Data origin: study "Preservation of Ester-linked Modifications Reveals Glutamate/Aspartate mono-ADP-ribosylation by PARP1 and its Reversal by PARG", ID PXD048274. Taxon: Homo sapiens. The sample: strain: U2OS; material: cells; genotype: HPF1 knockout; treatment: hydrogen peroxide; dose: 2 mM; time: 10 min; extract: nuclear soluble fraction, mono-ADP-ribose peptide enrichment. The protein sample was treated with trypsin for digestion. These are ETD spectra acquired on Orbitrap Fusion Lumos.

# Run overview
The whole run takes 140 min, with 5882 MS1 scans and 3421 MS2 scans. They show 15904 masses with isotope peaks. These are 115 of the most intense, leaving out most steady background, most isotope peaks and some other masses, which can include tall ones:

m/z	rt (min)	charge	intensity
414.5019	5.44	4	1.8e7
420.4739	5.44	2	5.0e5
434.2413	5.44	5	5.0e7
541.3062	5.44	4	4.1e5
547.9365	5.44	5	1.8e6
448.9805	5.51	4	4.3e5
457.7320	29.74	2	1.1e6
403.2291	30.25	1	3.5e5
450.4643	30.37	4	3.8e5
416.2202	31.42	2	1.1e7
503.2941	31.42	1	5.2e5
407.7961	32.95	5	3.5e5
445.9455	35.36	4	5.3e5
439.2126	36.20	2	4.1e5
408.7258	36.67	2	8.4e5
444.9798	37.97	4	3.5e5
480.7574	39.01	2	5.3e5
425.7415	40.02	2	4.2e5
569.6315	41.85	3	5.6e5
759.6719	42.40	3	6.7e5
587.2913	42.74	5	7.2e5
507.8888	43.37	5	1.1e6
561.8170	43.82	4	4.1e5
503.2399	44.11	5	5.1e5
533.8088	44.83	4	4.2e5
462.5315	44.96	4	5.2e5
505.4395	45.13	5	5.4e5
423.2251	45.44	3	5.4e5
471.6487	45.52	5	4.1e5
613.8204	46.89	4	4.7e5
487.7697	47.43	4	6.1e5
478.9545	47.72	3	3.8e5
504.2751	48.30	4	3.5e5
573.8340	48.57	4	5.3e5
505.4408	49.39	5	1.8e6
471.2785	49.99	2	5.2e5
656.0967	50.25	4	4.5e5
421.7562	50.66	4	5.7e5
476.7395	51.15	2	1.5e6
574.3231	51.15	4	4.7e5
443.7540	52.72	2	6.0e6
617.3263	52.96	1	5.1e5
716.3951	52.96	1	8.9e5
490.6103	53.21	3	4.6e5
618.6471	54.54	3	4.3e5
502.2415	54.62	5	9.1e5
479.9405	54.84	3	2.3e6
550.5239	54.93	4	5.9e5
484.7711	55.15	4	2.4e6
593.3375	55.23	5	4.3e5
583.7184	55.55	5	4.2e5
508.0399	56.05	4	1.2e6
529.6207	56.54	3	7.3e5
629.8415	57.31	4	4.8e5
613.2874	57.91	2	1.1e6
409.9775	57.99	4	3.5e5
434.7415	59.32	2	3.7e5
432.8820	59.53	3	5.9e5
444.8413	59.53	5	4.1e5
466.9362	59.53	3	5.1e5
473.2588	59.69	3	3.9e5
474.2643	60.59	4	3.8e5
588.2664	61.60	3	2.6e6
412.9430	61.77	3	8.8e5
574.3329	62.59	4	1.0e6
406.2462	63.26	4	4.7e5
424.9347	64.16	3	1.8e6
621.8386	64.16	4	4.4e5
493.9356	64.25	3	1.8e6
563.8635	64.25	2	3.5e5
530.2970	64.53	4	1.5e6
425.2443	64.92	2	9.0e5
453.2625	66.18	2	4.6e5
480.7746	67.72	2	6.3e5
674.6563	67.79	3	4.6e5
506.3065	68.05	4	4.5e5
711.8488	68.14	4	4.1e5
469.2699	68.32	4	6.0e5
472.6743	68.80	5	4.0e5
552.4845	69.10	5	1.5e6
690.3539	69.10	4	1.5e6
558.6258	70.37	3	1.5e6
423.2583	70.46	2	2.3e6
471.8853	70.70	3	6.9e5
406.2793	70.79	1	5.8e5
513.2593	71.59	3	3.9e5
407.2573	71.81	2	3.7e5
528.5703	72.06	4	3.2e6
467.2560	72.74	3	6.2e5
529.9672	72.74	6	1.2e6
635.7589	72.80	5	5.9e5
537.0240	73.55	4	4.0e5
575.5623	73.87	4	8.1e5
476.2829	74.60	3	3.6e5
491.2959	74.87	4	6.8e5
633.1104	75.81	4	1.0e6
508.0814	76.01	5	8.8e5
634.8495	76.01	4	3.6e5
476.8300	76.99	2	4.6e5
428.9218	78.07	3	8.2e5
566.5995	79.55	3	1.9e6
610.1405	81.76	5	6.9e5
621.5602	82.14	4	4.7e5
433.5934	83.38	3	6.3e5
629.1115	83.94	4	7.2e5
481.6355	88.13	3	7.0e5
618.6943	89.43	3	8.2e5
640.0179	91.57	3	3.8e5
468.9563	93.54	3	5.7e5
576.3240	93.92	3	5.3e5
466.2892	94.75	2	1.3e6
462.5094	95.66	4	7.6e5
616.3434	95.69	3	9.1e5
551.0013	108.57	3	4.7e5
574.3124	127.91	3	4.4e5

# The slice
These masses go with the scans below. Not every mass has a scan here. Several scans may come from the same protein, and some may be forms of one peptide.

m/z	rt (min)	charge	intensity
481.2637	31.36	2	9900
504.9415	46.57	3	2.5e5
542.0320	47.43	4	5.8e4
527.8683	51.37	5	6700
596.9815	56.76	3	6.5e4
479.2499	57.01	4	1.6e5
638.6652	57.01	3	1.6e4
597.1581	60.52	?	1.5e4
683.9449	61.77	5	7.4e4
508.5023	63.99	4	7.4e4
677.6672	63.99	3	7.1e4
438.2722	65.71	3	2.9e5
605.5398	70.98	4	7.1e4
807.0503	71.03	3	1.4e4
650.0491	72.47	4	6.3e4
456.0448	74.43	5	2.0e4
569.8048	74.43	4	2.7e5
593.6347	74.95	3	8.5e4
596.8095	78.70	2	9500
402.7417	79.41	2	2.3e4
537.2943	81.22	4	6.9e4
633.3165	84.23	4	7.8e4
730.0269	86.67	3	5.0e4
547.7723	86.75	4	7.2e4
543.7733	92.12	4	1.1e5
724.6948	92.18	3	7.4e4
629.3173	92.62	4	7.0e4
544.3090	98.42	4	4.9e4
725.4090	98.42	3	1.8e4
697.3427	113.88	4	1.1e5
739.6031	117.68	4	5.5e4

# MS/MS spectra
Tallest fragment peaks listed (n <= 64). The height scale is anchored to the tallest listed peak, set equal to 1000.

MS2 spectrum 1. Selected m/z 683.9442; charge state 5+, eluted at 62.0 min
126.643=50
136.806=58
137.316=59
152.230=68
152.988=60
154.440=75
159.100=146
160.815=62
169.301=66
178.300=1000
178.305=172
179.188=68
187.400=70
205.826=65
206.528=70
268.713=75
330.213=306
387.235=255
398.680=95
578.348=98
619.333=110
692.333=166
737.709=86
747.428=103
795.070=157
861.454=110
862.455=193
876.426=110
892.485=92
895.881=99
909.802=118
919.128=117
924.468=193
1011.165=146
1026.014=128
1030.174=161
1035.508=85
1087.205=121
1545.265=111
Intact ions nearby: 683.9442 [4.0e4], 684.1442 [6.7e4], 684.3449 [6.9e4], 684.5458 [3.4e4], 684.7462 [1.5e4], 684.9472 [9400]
Candidate: SPKGEFKDEEETVTTKHIHITQATETTTTR - 60% or other - 40%
Protein: Clathrin interactor 1 (CLINT1, Q14677), if the peptide is right
Fragment annotation: 159.100 is z1+, 330.213 is c3+, 387.235 is c4+, 692.333 is z6+, 737.709 is c19+++, 861.454 is z15++, 1035.508 is c9+

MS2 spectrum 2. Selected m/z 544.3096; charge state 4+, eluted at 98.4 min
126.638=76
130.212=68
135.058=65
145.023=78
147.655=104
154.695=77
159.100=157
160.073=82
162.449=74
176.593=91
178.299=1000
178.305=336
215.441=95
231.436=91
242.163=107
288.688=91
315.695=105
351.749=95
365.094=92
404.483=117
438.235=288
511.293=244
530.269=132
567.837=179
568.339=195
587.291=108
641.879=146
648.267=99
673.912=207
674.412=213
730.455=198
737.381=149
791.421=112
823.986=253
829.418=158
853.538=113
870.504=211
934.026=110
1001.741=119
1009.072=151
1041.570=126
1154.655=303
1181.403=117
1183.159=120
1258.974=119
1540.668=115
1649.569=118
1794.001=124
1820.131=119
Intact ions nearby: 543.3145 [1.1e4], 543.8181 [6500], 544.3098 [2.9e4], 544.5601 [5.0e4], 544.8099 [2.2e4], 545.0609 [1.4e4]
Candidate: KYEEVARKLVILEGELER - 99%
Protein: Tropomyosin beta chain (TPM2, P07951) (or a close relative)
Fragment annotation: 159.100 is z1+, 438.235 is c3+, 511.293 is c8++, 530.269 is z4+, 567.837 is c9++, 568.339 is c9++ iso1, 587.291 is z5+, 641.879 is z11++, 673.912 is c11++, 674.412 is c11++ iso1, 730.455 is c12++, 737.381 is c6+, 829.418 is z7+, 934.026 is z16++, 1009.072 is c17++, 1041.570 is z9+, 1154.655 is z10+

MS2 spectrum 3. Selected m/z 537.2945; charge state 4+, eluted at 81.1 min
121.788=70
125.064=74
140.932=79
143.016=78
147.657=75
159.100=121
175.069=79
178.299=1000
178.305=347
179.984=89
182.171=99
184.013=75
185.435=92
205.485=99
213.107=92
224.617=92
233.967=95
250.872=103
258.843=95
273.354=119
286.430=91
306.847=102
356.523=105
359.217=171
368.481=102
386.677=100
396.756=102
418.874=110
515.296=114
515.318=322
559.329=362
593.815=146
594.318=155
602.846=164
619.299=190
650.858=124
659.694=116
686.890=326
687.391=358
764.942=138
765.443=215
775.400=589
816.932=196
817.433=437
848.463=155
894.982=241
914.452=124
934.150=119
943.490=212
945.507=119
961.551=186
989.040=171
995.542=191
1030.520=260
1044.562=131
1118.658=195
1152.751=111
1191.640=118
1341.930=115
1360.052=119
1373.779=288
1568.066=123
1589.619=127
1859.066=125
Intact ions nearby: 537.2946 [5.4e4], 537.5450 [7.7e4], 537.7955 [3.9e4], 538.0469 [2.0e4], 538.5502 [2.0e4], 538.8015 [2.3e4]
Candidate: GPYHFRAPSRIFWRTVR - 99%
Protein: Large ribosomal subunit protein uL13 (RPL13A, P40429)
Fragment annotation: 159.100 is z1+, 359.217 is z3+, 515.318 is z4+, 559.329 is z8++, 593.815 is c10++, 594.318 is c10++ iso1, 602.846 is z9++, 619.299 is c5+, 686.890 is z11++, 687.391 is z11++ iso1, 764.942 is z12++, 765.443 is z12++ iso1, 775.400 is c6+, 816.932 is c13++, 848.463 is z6+, 894.982 is c14++, 943.490 is c8+, 945.507 is c15++, 961.551 is z7+, 1030.520 is c9+, 1118.658 is z8+H+, 1373.779 is z11+H+

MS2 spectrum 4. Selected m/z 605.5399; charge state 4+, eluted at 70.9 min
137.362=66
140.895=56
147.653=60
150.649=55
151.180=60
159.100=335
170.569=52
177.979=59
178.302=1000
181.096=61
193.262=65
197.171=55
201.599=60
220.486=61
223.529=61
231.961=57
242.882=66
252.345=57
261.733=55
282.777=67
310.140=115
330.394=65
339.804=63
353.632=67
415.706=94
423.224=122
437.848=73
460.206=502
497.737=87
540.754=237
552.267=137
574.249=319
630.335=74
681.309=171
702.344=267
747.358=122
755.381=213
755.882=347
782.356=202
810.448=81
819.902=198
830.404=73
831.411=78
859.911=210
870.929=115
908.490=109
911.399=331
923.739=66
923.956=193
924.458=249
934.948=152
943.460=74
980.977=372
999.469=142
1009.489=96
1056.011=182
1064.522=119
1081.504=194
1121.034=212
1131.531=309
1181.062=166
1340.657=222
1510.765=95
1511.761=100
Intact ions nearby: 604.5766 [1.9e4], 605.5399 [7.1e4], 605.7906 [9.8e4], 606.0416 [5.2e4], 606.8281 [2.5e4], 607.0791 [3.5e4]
Candidate: YEIEETETVTKSYQKNDWR - 99%
Protein: Caldesmon (CALD1, Q05682)
Fragment annotation: 159.100 is z1+, 181.096 is c1+, 310.140 is c2+, 415.706 is z6++, 423.224 is c3+, 460.206 is z3+, 540.754 is z8++, 552.267 is c4+, 574.249 is z4+, 681.309 is c5+, 702.344 is z5+, 747.358 is z18+++, 755.381 is z12++, 755.882 is z12++ iso1, 782.356 is c6+, 819.902 is z13++, 830.404 is z6+, 831.411 is z6+H+, 859.911 is c14++, 911.399 is c7+, 923.956 is c15++, 924.458 is c15++ iso1, 934.948 is z15++, 980.977 is c16++, 999.469 is z16++, 1009.489 is y7+, 1056.011 is z17++, 1081.504 is z8+H+, 1131.531 is c18++, 1340.657 is c11+, 1510.765 is z12+H+, 1511.761 is z12+H+ iso1

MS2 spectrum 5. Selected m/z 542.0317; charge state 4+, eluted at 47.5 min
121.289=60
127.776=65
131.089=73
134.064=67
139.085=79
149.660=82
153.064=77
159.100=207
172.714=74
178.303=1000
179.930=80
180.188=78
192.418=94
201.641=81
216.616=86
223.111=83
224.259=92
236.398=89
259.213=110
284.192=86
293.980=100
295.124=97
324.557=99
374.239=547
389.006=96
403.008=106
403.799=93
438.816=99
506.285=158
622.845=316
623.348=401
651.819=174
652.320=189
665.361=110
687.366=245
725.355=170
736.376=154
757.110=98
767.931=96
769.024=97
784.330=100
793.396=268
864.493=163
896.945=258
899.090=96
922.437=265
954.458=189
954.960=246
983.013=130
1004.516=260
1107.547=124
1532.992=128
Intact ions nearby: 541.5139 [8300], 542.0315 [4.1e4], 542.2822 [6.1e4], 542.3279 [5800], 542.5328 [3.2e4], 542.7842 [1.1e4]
Candidate: KLDNTKFRSHEGETAYIR - 99%
Protein: Serine/arginine-rich splicing factor 1 (SRSF1, Q07955)
Fragment annotation: 159.100 is z1+, 259.213 is c2+, 374.239 is c3+, 506.285 is z4+, 622.845 is c10++, 623.348 is y5+, 651.819 is z11++, 652.320 is z11++ iso1, 687.366 is c11++, 725.355 is z12++, 736.376 is z6+, 793.396 is z7+, 864.493 is c7+, 896.945 is z15++, 922.437 is z8+, 954.458 is z16++, 954.960 is z16++ iso1, 1004.516 is c17++

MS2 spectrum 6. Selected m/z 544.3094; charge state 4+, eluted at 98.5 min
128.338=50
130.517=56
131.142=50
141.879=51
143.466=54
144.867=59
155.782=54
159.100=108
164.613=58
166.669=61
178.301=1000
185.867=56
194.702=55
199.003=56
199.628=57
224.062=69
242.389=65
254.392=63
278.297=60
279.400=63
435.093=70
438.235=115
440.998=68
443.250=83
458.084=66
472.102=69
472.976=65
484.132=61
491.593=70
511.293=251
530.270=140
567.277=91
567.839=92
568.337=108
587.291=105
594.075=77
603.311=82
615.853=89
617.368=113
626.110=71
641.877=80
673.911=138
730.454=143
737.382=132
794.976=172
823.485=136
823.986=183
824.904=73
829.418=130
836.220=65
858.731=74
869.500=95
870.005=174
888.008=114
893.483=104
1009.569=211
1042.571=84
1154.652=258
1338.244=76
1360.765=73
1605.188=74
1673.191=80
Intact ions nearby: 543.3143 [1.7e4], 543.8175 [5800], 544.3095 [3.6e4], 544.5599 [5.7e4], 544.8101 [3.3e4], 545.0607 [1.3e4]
The same precursor as scan 2 and at about the same time. Shared peaks include scan 2's c11++, c12++, z1+, z4+, z5+, z7+, z10+ and z11++.
Candidate: KYEEVARKLVILEGELER - 99%
Protein: Tropomyosin beta chain (TPM2, P07951) (or a close relative)
Fragment annotation: 159.100 is z1+, 438.235 is c3+, 511.293 is c8++, 530.270 is z4+, 567.277 is c4+, 567.839 is c9++, 568.337 is c9++ iso1, 587.291 is z5+, 603.311 is y5+, 617.368 is c10++, 641.877 is z11++, 673.911 is c11++, 730.454 is c12++, 737.382 is c6+, 794.976 is c13++, 823.485 is c14++, 823.986 is c14++ iso1, 829.418 is z7+, 869.500 is z15++, 870.005 is z15++ iso1, 888.008 is c15++, 893.483 is c7+, 1042.571 is z9+H+, 1154.652 is z10+

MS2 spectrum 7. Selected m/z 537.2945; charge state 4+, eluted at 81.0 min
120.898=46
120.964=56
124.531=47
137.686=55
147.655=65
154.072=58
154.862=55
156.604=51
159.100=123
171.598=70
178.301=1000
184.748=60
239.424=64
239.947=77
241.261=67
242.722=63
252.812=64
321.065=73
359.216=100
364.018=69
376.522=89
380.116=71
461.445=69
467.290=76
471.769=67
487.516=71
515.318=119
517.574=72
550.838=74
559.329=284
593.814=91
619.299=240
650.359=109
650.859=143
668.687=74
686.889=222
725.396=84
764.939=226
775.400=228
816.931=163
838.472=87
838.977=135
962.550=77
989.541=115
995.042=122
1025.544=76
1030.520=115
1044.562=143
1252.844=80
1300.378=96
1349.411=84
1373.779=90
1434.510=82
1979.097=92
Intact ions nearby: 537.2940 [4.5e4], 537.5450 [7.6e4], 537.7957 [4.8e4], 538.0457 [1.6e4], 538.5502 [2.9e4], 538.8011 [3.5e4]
Same precursor as scan 3 and at about the same time. Shared peaks include that scan's c10++, c13++, z1+, z3+, z4+, z8++, z11++ and z12++.
Candidate: GPYHFRAPSRIFWRTVR - 99%
Protein: Large ribosomal subunit protein uL13 (RPL13A, P40429)
Fragment annotation: 159.100 is z1+, 359.216 is z3+, 515.318 is z4+, 559.329 is z8++, 593.814 is c10++, 619.299 is c5+, 650.359 is c11++, 650.859 is c11++ iso1, 686.889 is z11++, 764.939 is z12++, 775.400 is c6+, 816.931 is c13++, 838.472 is z13++, 838.977 is z13++ iso1, 962.550 is z7+H+, 995.042 is c16++, 1030.520 is c9+, 1373.779 is z11+H+

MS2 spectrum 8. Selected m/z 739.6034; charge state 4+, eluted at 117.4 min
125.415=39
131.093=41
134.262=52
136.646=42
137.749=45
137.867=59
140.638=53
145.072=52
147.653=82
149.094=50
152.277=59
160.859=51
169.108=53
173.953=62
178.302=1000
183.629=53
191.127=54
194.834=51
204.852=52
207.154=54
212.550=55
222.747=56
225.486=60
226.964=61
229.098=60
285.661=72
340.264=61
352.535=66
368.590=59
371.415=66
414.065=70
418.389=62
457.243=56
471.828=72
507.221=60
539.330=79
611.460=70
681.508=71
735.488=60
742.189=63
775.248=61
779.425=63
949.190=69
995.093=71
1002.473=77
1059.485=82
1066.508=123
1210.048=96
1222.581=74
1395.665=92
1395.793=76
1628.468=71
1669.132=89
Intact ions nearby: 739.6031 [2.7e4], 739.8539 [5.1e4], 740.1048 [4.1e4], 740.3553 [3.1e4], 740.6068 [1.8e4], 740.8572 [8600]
Candidate: unassigned

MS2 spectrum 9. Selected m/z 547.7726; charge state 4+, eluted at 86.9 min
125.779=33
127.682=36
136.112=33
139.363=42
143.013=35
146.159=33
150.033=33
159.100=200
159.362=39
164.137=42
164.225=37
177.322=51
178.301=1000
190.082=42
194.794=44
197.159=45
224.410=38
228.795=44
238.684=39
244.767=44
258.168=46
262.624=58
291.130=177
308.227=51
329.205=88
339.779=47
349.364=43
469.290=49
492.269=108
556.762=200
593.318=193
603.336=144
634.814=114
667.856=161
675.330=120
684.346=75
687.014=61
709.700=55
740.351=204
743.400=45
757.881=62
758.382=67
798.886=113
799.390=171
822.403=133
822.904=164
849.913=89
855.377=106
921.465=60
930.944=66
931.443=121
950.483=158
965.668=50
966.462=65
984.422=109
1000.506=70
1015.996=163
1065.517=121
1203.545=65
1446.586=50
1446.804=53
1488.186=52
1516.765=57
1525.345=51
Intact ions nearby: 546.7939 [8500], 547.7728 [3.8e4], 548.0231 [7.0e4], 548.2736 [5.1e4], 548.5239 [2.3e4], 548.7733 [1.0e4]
Candidate: DGTGVVEFVRKEDM[+15.9949]TYAVR - 99%
Protein: Serine/arginine-rich splicing factor 1 (SRSF1, Q07955)
Fragment annotation: 159.100 is z1+, 190.082 is c2+, 258.168 is z2+, 291.130 is c3+, 329.205 is z3+, 492.269 is z4+, 556.762 is z9++, 593.318 is z5+, 603.336 is c11++, 634.814 is z10++, 667.856 is c12++, 675.330 is c7+, 684.346 is z11++, 740.351 is z6+, 757.881 is z12++, 758.382 is z12++ iso1, 798.886 is c14++, 799.390 is c14++ iso1, 822.403 is c8+, 855.377 is z7+, 921.465 is c9+, 930.944 is c16++, 931.443 is c16++ iso1, 966.462 is c17++, 984.422 is z8+, 1000.506 is z17++, 1015.996 is c18++

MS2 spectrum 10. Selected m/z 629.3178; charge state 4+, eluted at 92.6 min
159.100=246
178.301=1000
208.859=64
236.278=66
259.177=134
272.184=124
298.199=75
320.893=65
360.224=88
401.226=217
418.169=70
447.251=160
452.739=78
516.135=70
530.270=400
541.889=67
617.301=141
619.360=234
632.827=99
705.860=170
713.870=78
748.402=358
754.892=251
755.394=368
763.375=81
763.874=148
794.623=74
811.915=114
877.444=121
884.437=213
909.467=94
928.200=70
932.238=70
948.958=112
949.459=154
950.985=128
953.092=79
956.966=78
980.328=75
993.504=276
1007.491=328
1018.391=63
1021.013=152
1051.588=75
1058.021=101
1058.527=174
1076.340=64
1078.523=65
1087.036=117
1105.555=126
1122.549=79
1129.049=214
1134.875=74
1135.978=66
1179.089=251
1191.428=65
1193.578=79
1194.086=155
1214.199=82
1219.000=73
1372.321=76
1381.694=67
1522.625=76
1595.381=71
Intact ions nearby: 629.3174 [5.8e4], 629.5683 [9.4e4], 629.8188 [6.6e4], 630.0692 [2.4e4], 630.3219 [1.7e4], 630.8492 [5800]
Candidate: LQTMKEELDFQKNIYSEELR - 99%
Protein: Prelamin-A/C (LMNA, P02545)
Fragment annotation: 159.100 is z1+, 259.177 is c2+, 272.184 is z2+, 360.224 is c3+, 401.226 is z3+, 530.270 is z4+, 617.301 is z5+, 619.360 is c5+, 705.860 is z11++, 748.402 is c6+, 754.892 is c12++, 755.394 is c12++ iso1, 763.375 is z12++, 763.874 is z12++ iso1, 811.915 is c13++, 877.444 is c7+, 884.437 is z14++, 909.467 is y7+, 948.958 is z15++, 949.459 is z15++ iso1, 993.504 is c16++, 1007.491 is z8+, 1058.021 is c17++, 1058.527 is c17++ iso1, 1078.523 is z17++, 1105.555 is c9+, 1122.549 is c18++, 1129.049 is z18++, 1179.089 is c19++

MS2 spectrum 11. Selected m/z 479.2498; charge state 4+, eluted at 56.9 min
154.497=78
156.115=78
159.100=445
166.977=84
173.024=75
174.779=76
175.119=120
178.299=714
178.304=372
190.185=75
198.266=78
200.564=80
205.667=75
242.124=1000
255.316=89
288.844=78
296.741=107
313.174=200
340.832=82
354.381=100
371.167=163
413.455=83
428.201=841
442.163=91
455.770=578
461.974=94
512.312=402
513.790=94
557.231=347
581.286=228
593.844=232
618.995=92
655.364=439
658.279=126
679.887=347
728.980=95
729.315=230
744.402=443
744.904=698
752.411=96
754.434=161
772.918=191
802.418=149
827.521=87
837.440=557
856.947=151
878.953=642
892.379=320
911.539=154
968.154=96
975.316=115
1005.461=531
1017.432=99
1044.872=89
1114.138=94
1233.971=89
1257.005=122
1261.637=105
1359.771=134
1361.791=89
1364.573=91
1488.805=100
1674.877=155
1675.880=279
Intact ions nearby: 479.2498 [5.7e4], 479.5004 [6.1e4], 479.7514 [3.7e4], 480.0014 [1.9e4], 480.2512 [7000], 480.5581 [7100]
Candidate: SHEGETAYIRVKVDGPR - 99%
Protein: Serine/arginine-rich splicing factor 1 (SRSF1, Q07955)
Fragment annotation: 159.100 is z1+, 175.119 is y1+, 242.124 is c2+, 313.174 is z3+, 371.167 is c3+, 428.201 is z4+, 455.770 is z8++, 512.312 is z9++, 557.231 is c5+, 581.286 is c10++, 593.844 is z10++, 655.364 is z6+, 658.279 is c6+, 679.887 is z12++, 729.315 is c7+, 744.402 is c13++, 744.904 is c13++ iso1, 754.434 is z7+, 772.918 is z14++, 837.440 is z15++, 878.953 is c16++, 892.379 is c8+, 911.539 is z8+H+, 1005.461 is c9+, 1359.771 is z12+H+, 1674.877 is z15+H+, 1675.880 is z15+H+ iso1

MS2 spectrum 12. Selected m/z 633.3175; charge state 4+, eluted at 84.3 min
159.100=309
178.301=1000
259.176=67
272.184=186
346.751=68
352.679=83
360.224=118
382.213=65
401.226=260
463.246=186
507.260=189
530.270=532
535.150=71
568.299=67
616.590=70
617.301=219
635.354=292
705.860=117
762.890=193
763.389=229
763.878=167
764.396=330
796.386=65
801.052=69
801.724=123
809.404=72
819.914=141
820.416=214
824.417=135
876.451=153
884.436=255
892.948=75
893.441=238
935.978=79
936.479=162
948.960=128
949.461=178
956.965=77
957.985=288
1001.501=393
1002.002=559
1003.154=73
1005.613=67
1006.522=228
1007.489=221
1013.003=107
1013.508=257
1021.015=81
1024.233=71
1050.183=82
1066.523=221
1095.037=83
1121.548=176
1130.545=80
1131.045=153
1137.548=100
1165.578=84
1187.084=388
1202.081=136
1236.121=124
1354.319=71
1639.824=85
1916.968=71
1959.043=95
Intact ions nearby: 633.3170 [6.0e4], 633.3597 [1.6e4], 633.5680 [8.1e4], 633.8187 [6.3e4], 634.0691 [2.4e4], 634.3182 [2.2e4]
Compared with scan 10, the neutral mass is about 16.00 Da heavier. Recurring here: scan 10's z2+, z3+, z4+, z5+, z8+, z11++, z14++ and z15++. Moved by the same mass, divided by the ion's charge: scan 10's c5+ to 635.354, c6+ to 764.396, c7+ to 893.441, c9+ to 1121.548, c12++ to 762.890.
Candidate: LQTM[+15.9949]KEELDFQKNIYSEELR - 99%
Protein: Prelamin-A/C (LMNA, P02545)
Fragment annotation: 159.100 is z1+, 259.176 is c2+, 272.184 is z2+, 360.224 is c3+, 401.226 is z3+, 507.260 is c4+, 530.270 is z4+, 568.299 is z9++, 617.301 is z5+, 635.354 is c5+, 705.860 is z11++, 762.890 is c12++, 763.389 is c6-H+, 764.396 is c6+, 796.386 is y6+, 801.052 is z19+++, 819.914 is c13++, 820.416 is c13++ iso1, 876.451 is c14++, 884.436 is z14++, 893.441 is c7+, 948.960 is z15++, 949.461 is z15++ iso1, 957.985 is c15++, 1001.501 is c16++, 1002.002 is c16++ iso1, 1006.522 is c8+, 1007.489 is z8+, 1013.003 is z16++, 1013.508 is z16++ iso1, 1121.548 is c9+, 1130.545 is c18++, 1131.045 is c18++ iso1, 1187.084 is c19++, 1639.824 is z13+H+

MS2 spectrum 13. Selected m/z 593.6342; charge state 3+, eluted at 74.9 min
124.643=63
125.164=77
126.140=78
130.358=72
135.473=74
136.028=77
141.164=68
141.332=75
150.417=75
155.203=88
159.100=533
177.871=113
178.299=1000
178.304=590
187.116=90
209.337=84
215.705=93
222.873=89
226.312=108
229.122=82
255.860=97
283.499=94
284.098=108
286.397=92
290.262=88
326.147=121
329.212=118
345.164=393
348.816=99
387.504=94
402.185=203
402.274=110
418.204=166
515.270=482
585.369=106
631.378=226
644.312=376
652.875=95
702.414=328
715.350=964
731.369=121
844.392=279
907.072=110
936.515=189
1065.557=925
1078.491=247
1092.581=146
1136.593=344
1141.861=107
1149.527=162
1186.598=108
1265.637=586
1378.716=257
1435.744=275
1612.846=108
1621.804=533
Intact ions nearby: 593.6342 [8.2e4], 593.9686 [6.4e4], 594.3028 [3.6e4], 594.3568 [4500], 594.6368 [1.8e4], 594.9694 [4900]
Candidate: EVSGIKAAYEAELGDAR - 99%
Protein: Prelamin-A/C (LMNA, P02545)
Fragment annotation: 159.100 is z1+, 345.164 is z3+, 402.185 is z4+, 418.204 is y4+, 515.270 is z5+, 631.378 is c6+, 644.312 is z6+, 702.414 is c7+, 715.350 is z7+, 731.369 is y7+, 844.392 is z8+, 936.515 is c9+, 1065.557 is c10+, 1078.491 is z10+, 1136.593 is c11+, 1149.527 is z11+, 1265.637 is c12+, 1378.716 is c13+, 1435.744 is c14+, 1621.804 is c16+

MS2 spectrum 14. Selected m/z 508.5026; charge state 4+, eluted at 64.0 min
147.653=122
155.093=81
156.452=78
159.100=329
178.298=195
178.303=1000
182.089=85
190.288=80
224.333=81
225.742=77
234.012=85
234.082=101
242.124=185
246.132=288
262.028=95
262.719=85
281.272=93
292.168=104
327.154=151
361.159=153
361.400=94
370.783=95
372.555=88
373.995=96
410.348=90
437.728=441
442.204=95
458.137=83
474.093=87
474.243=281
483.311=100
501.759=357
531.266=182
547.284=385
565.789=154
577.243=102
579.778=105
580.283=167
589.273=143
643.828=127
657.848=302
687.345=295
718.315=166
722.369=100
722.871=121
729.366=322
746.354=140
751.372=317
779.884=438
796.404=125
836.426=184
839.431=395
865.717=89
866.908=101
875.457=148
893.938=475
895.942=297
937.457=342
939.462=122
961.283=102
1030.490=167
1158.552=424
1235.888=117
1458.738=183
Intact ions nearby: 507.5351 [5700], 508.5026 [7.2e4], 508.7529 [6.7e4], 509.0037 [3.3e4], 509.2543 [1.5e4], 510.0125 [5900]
Candidate: HSEAFEALQQKSQGLDSR - 99%
Protein: Cytoskeleton-associated protein 4 (CKAP4, Q07065)
Fragment annotation: 155.093 is c1+, 159.100 is z1+, 242.124 is c2+, 246.132 is z2+, 361.159 is z3+, 437.728 is z8++, 442.204 is c4+, 474.243 is z4+, 501.759 is z9++, 531.266 is z5+, 547.284 is y5+, 565.789 is z10++, 579.778 is c10++, 589.273 is c5+, 643.828 is c11++, 657.848 is z12++, 687.345 is c12++, 718.315 is c6+, 722.369 is z13++, 722.871 is z13++ iso1, 746.354 is z7+, 751.372 is c13++, 779.884 is c14++, 836.426 is c15++, 875.457 is z8+H+, 893.938 is c16++, 895.942 is z16++, 937.457 is c17++, 939.462 is z17++, 1030.490 is c9+, 1158.552 is c10+

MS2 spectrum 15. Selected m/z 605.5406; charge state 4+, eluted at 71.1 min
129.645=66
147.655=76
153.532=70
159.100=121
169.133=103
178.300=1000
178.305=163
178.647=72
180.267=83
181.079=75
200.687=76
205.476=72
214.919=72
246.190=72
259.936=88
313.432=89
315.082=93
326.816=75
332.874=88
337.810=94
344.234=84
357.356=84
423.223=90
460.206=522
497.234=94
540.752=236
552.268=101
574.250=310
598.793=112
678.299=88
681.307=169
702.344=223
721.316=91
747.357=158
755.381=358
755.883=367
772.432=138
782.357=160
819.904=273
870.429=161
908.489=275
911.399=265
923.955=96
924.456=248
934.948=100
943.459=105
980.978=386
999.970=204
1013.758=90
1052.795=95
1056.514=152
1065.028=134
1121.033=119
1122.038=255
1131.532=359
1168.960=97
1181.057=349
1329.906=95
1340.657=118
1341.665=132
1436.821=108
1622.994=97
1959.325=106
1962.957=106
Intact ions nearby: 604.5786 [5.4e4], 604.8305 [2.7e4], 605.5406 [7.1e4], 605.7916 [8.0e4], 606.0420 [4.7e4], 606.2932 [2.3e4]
Same precursor as scan 4 and at about the same time. Recurring here: scan 4's z3+, z4+, z5+, z8++, z12++, z13++, z15++ and z18+++.
Candidate: YEIEETETVTKSYQKNDWR - 99%
Protein: Caldesmon (CALD1, Q05682)
Fragment annotation: 159.100 is z1+, 423.223 is c3+, 460.206 is z3+, 497.234 is z7++, 540.752 is z8++, 552.268 is c4+, 574.250 is z4+, 681.307 is c5+, 702.344 is z5+, 747.357 is z18+++, 755.381 is z12++, 755.883 is z12++ iso1, 782.357 is c6+, 819.904 is z13++, 870.429 is z14++, 911.399 is c7+, 923.955 is c15++, 934.948 is z15++, 980.978 is c16++, 1131.532 is c18++, 1340.657 is c11+, 1341.665 is c11+ iso1

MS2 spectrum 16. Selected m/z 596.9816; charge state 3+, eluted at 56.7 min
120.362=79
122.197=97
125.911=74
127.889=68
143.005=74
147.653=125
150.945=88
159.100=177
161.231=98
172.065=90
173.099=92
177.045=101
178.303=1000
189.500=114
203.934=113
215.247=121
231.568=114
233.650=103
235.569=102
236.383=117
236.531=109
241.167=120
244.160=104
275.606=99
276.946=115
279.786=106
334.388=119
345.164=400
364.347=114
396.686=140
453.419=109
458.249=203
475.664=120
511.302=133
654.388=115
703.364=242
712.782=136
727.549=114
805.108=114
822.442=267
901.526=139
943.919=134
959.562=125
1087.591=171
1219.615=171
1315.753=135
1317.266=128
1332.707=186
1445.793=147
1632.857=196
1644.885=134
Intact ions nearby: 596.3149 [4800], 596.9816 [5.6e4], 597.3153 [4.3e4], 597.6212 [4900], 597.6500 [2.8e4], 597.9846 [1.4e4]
Candidate: EVVETQEGKTTIIEGR - 90%
Protein: Large ribosomal subunit protein mL66 (MRPS18A, Q9NVS2)
Fragment annotation: 159.100 is z1+, 345.164 is z3+, 458.249 is z4+, 703.364 is c6+, 822.442 is z15++, 901.526 is z8+, 1087.591 is z10+, 1219.615 is c11+, 1332.707 is c12+, 1445.793 is c13+, 1644.885 is z15+H+

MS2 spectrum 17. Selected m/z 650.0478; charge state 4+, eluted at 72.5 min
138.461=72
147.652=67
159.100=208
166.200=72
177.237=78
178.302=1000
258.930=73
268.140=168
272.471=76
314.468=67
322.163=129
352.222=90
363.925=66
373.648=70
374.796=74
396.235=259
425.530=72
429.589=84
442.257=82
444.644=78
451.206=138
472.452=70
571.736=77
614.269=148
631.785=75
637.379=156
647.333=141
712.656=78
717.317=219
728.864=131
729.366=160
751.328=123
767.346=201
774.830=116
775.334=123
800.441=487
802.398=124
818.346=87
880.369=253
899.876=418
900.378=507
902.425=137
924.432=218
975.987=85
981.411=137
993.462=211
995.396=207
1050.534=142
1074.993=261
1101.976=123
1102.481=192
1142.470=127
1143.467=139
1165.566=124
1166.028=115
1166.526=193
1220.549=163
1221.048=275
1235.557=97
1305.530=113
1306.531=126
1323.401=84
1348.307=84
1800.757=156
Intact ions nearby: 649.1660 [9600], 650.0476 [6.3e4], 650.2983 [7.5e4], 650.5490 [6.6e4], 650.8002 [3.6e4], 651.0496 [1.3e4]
Candidate: [+42.0106]-AHKQIYYSDKYFDEHYEYR - 99%
Protein: Cyclin-dependent kinases regulatory subunit 2 (CKS2, P33552)
Fragment annotation: 159.100 is z1+, 268.140 is c2+, 322.163 is z2+, 396.235 is c3+, 451.206 is z3+, 571.736 is z8++, 614.269 is z4+, 637.379 is c5+, 647.333 is c10++, 717.317 is z10++, 728.864 is c11++, 729.366 is c11++ iso1, 751.328 is z5+, 767.346 is y5+, 774.830 is z11++, 775.334 is z11++ iso1, 800.441 is c6+, 802.398 is c12++, 818.346 is z12++, 880.369 is z6+, 899.876 is z13++, 900.378 is z13++ iso1, 924.432 is c14++, 981.411 is z14++, 995.396 is z7+, 1050.534 is c8+, 1101.976 is z16++, 1102.481 is z16++ iso1, 1142.470 is z8+, 1143.467 is z8+H+, 1165.566 is c9+, 1166.028 is z17++, 1166.526 is z17++ iso1, 1220.549 is c18++, 1221.048 is c18++ iso1, 1305.530 is z9+, 1306.531 is z9+H+

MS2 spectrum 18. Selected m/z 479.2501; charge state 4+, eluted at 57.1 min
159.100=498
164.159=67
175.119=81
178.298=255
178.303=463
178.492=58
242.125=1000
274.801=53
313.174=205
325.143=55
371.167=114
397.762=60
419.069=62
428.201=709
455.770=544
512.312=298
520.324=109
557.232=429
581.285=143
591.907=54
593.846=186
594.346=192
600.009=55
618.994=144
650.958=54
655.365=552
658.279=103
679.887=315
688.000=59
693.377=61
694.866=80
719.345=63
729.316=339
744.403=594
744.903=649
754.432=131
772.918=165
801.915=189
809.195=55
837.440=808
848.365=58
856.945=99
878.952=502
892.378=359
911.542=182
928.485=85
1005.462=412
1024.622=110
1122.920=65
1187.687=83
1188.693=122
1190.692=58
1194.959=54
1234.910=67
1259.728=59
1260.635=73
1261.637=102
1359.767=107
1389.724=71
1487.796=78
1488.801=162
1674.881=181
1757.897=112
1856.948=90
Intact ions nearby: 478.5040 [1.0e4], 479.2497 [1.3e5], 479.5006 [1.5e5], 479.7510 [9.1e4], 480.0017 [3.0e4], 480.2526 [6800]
Same precursor as scan 11 and at about the same time. The peaks in common include scan 11's z6+, z7+, z8++, z9++, z10++, z12++, z14++ and z15++.
Candidate: SHEGETAYIRVKVDGPR - 99%
Protein: Serine/arginine-rich splicing factor 1 (SRSF1, Q07955)
Fragment annotation: 159.100 is z1+, 175.119 is y1+, 242.125 is c2+, 313.174 is z3+, 371.167 is c3+, 428.201 is z4+, 455.770 is z8++, 512.312 is z9++, 557.232 is c5+, 581.285 is c10++, 593.846 is z10++, 594.346 is z10++ iso1, 655.365 is z6+, 658.279 is c6+, 679.887 is z12++, 694.866 is c12++, 729.316 is c7+, 744.403 is c13++, 744.903 is c13++ iso1, 754.432 is z7+, 772.918 is z14++, 801.915 is c14++, 837.440 is z15++, 878.952 is c16++, 892.378 is c8+, 911.542 is z8+H+, 1005.462 is c9+, 1024.622 is z9+H+, 1187.687 is z10+H+, 1260.635 is c11+, 1261.637 is c11+ iso1, 1359.767 is z12+H+, 1487.796 is c13+, 1674.881 is z15+H+

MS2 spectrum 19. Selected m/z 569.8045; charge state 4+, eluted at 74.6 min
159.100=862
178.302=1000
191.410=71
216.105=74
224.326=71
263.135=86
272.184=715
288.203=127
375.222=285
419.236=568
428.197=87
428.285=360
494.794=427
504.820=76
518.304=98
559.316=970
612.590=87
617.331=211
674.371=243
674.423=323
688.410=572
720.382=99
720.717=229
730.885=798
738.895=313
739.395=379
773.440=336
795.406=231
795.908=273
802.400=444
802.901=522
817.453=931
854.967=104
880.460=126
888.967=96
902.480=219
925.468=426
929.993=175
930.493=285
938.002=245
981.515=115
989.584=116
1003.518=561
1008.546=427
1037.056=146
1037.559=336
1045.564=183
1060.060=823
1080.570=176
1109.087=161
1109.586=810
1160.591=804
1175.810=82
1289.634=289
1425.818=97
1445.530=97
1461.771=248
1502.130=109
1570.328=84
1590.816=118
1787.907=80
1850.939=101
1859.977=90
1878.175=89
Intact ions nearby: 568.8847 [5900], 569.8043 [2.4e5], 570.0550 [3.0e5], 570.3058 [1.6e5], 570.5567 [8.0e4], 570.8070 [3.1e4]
Candidate: TSGRVAVEEVDEEGKFVRLR - 99%
Protein: Prelamin-A/C (LMNA, P02545)
Fragment annotation: 159.100 is z1+, 263.135 is c3+, 272.184 is z2+, 288.203 is y2+, 419.236 is c4+, 428.285 is z3+, 494.794 is z8++, 518.304 is c5+, 559.316 is z9++, 674.423 is z5+, 688.410 is c7+, 720.382 is z19+++, 720.717 is z19+++ iso1, 730.885 is z12++, 795.406 is z13++, 795.908 is z13++ iso1, 802.400 is c15++, 802.901 is c15++ iso1, 817.453 is c8+, 880.460 is z15++, 925.468 is c17++, 929.993 is z16++, 930.493 is z16++ iso1, 989.584 is z8+H+, 1003.518 is c18++, 1045.564 is c10+, 1060.060 is c19++, 1160.591 is c11+, 1289.634 is c12+, 1461.771 is z12+H+, 1590.816 is z13+H+, 1859.977 is z16+H+

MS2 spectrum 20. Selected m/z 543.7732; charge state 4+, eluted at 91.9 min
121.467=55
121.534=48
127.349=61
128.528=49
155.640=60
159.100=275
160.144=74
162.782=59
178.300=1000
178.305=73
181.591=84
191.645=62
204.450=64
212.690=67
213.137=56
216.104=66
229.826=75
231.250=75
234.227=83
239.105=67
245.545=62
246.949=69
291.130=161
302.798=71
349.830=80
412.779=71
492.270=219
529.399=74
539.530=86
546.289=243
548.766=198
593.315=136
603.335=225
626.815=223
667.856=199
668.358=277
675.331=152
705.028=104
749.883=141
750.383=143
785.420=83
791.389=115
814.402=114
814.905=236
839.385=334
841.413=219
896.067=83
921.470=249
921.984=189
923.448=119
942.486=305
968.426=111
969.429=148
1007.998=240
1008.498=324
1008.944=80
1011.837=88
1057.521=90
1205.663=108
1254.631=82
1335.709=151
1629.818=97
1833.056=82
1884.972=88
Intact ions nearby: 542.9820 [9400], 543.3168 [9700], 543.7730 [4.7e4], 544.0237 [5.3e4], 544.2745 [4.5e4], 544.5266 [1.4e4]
Relative to scan 9, this peptide measures about 16.00 Da lighter. The peaks in common include scan 9's c3+, c7+, c9+, c11++, c12++, z1+, z4+ and z5+. Moved by the same mass, divided by the ion's charge: that scan's c18++ to 1007.998, z7+ to 839.385, z8+ to 968.426, z9++ to 548.766, z10++ to 626.815.
Candidate: DGTGVVEFVRKEDMTYAVR - 99%
Protein: Serine/arginine-rich splicing factor 1 (SRSF1, Q07955)
Fragment annotation: 159.100 is z1+, 291.130 is c3+, 492.270 is z4+, 546.289 is c6+, 548.766 is z9++, 593.315 is z5+, 603.335 is c11++, 626.815 is z10++, 667.856 is c12++, 668.358 is c12++ iso1, 675.331 is c7+, 749.883 is z12++, 750.383 is z12++ iso1, 814.402 is z13++, 839.385 is z7+, 841.413 is c15++, 921.470 is c9+, 968.426 is z8+, 969.429 is z8+H+, 1007.998 is c18++, 1008.498 is c18++ iso1, 1205.663 is c11+

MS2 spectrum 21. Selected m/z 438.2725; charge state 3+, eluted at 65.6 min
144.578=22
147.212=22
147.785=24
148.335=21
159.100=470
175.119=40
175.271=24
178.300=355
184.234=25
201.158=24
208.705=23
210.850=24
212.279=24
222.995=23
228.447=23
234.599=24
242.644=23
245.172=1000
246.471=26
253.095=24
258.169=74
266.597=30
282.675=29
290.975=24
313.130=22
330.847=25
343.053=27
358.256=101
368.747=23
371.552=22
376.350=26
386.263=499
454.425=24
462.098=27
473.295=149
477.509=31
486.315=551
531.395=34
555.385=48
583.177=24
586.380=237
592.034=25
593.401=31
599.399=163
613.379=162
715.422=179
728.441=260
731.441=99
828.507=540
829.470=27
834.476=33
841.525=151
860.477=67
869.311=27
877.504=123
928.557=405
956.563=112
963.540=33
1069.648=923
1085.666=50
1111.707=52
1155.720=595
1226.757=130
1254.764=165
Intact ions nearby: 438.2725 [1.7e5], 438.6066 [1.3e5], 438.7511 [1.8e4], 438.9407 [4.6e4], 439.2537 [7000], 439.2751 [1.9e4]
Candidate: ARLQLELSKVR - 99%
Protein: Prelamin-A/C (LMNA, P02545)
Fragment annotation: 159.100 is z1+, 175.119 is y1+, 245.172 is c2+, 258.169 is z2+, 358.256 is c3+, 386.263 is z3+, 473.295 is z4+, 486.315 is c4+, 586.380 is z5+, 599.399 is c5+, 613.379 is z10++, 715.422 is z6+, 728.441 is c6+, 731.441 is y6+, 828.507 is z7+, 841.525 is c7+, 928.557 is c8+, 956.563 is z8+, 1069.648 is z9+, 1085.666 is y9+, 1155.720 is c10+, 1226.757 is z10+H+

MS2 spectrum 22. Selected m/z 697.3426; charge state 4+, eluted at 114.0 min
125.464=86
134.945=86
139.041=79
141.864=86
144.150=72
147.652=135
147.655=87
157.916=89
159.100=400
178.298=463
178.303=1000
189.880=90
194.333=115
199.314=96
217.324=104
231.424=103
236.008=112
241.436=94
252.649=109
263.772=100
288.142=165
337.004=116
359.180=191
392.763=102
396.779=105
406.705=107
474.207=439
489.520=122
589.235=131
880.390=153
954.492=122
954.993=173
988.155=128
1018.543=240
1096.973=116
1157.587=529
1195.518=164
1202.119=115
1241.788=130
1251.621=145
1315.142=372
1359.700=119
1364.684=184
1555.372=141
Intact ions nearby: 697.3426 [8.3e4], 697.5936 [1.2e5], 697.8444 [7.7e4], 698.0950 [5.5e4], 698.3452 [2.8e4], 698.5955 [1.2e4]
Candidate: [+42.0106]-ATNFLAHEKIWFDKFKYDDAER - 90%
Protein: Elongation factor 1-delta (EEF1D, P29692)
Fragment annotation: 159.100 is z1+, 288.142 is z2+, 359.180 is z3+, 474.207 is z4+, 589.235 is z5+, 880.390 is z7+, 954.492 is c15++, 954.993 is c15++ iso1, 1018.543 is c16++, 1157.587 is c18++, 1315.142 is c21++

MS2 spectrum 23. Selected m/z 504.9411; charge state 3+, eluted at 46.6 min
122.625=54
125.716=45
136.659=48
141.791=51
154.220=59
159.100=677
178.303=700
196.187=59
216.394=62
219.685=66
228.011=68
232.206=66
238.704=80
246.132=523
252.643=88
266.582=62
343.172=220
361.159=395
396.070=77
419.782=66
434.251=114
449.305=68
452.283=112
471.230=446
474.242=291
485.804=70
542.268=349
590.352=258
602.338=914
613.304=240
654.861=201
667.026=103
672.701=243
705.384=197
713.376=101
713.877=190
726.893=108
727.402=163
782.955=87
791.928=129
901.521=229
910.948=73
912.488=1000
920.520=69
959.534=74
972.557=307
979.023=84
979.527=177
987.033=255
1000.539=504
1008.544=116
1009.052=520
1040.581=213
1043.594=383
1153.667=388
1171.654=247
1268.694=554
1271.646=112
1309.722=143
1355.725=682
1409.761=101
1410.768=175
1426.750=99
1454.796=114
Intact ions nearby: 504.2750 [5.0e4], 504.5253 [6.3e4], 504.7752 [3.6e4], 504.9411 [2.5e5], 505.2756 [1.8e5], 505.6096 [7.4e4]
Candidate: STHQAAIVSKIDSR - 99%
Protein: Caldesmon (CALD1, Q05682)
Fragment annotation: 159.100 is z1+, 246.132 is z2+, 343.172 is c3+, 361.159 is z3+, 471.230 is c4+, 474.242 is z4+, 542.268 is c5+, 602.338 is z5+, 613.304 is c6+, 654.861 is z12++, 705.384 is z13++, 901.521 is z8+, 912.488 is c9+, 972.557 is z9+, 1040.581 is c10+, 1043.594 is z10+, 1153.667 is c11+, 1171.654 is z11+, 1268.694 is c12+, 1309.722 is z12+H+, 1355.725 is c13+, 1409.761 is z13+, 1410.768 is z13+H+

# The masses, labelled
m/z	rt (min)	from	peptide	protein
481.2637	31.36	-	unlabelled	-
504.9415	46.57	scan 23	STHQAAIVSKIDSR	CALD1
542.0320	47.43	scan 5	KLDNTKFRSHEGETAYIR	SRSF1
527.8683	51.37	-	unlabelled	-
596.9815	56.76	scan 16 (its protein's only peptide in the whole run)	EVVETQEGKTTIIEGR	MRPS18A (rests on one peptide)
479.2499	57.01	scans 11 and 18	SHEGETAYIRVKVDGPR	SRSF1
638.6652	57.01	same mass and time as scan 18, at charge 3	SHEGETAYIRVKVDGPR	SRSF1
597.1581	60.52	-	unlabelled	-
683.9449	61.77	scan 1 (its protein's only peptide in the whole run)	SPKGEFKDEEETVTTKHIHITQATETTTTR (uncertain)	CLINT1, if the peptide is right (rests on one peptide)
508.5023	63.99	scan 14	HSEAFEALQQKSQGLDSR	CKAP4
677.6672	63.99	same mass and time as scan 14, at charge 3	HSEAFEALQQKSQGLDSR	CKAP4
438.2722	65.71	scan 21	ARLQLELSKVR	LMNA
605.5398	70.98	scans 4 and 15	YEIEETETVTKSYQKNDWR	CALD1
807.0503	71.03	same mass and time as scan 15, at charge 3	YEIEETETVTKSYQKNDWR	CALD1
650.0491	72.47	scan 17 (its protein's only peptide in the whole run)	[+42.0106]-AHKQIYYSDKYFDEHYEYR	CKS2 (rests on one peptide)
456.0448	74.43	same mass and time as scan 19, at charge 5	TSGRVAVEEVDEEGKFVRLR	LMNA
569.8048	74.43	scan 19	TSGRVAVEEVDEEGKFVRLR	LMNA
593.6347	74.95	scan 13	EVSGIKAAYEAELGDAR	LMNA
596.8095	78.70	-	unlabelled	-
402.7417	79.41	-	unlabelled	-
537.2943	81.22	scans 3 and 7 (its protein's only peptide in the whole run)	GPYHFRAPSRIFWRTVR	RPL13A (rests on one peptide)
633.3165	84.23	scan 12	LQTM[+15.9949]KEELDFQKNIYSEELR	LMNA
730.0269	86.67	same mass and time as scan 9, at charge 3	DGTGVVEFVRKEDM[+15.9949]TYAVR	SRSF1
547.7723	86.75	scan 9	DGTGVVEFVRKEDM[+15.9949]TYAVR	SRSF1
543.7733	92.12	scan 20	DGTGVVEFVRKEDMTYAVR	SRSF1
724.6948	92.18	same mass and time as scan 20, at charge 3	DGTGVVEFVRKEDMTYAVR	SRSF1
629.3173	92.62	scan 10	LQTMKEELDFQKNIYSEELR	LMNA
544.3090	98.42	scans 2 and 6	KYEEVARKLVILEGELER	TPM2 (or a close relative)
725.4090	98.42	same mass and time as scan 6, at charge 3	KYEEVARKLVILEGELER	TPM2 (or a close relative)
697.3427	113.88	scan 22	[+42.0106]-ATNFLAHEKIWFDKFKYDDAER	EEF1D
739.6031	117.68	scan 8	unlabelled	-

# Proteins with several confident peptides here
- Scans 4, 15 and 23: 2 peptides of Caldesmon (CALD1, Q05682). These scans cover residues 160-178 and 665-678 of its 793 residues.
- Scans 5, 9, 11, 18 and 20: 3 peptides of Serine/arginine-rich splicing factor 1 (SRSF1, Q07955). These scans cover residues 155-198 of its 248 residues.
- Scans 10, 12, 13, 19 and 21: 4 peptides of Prelamin-A/C (LMNA, P02545). These scans cover residues 73-89, 100-110, 197-216 and 436-455 of its 664 residues.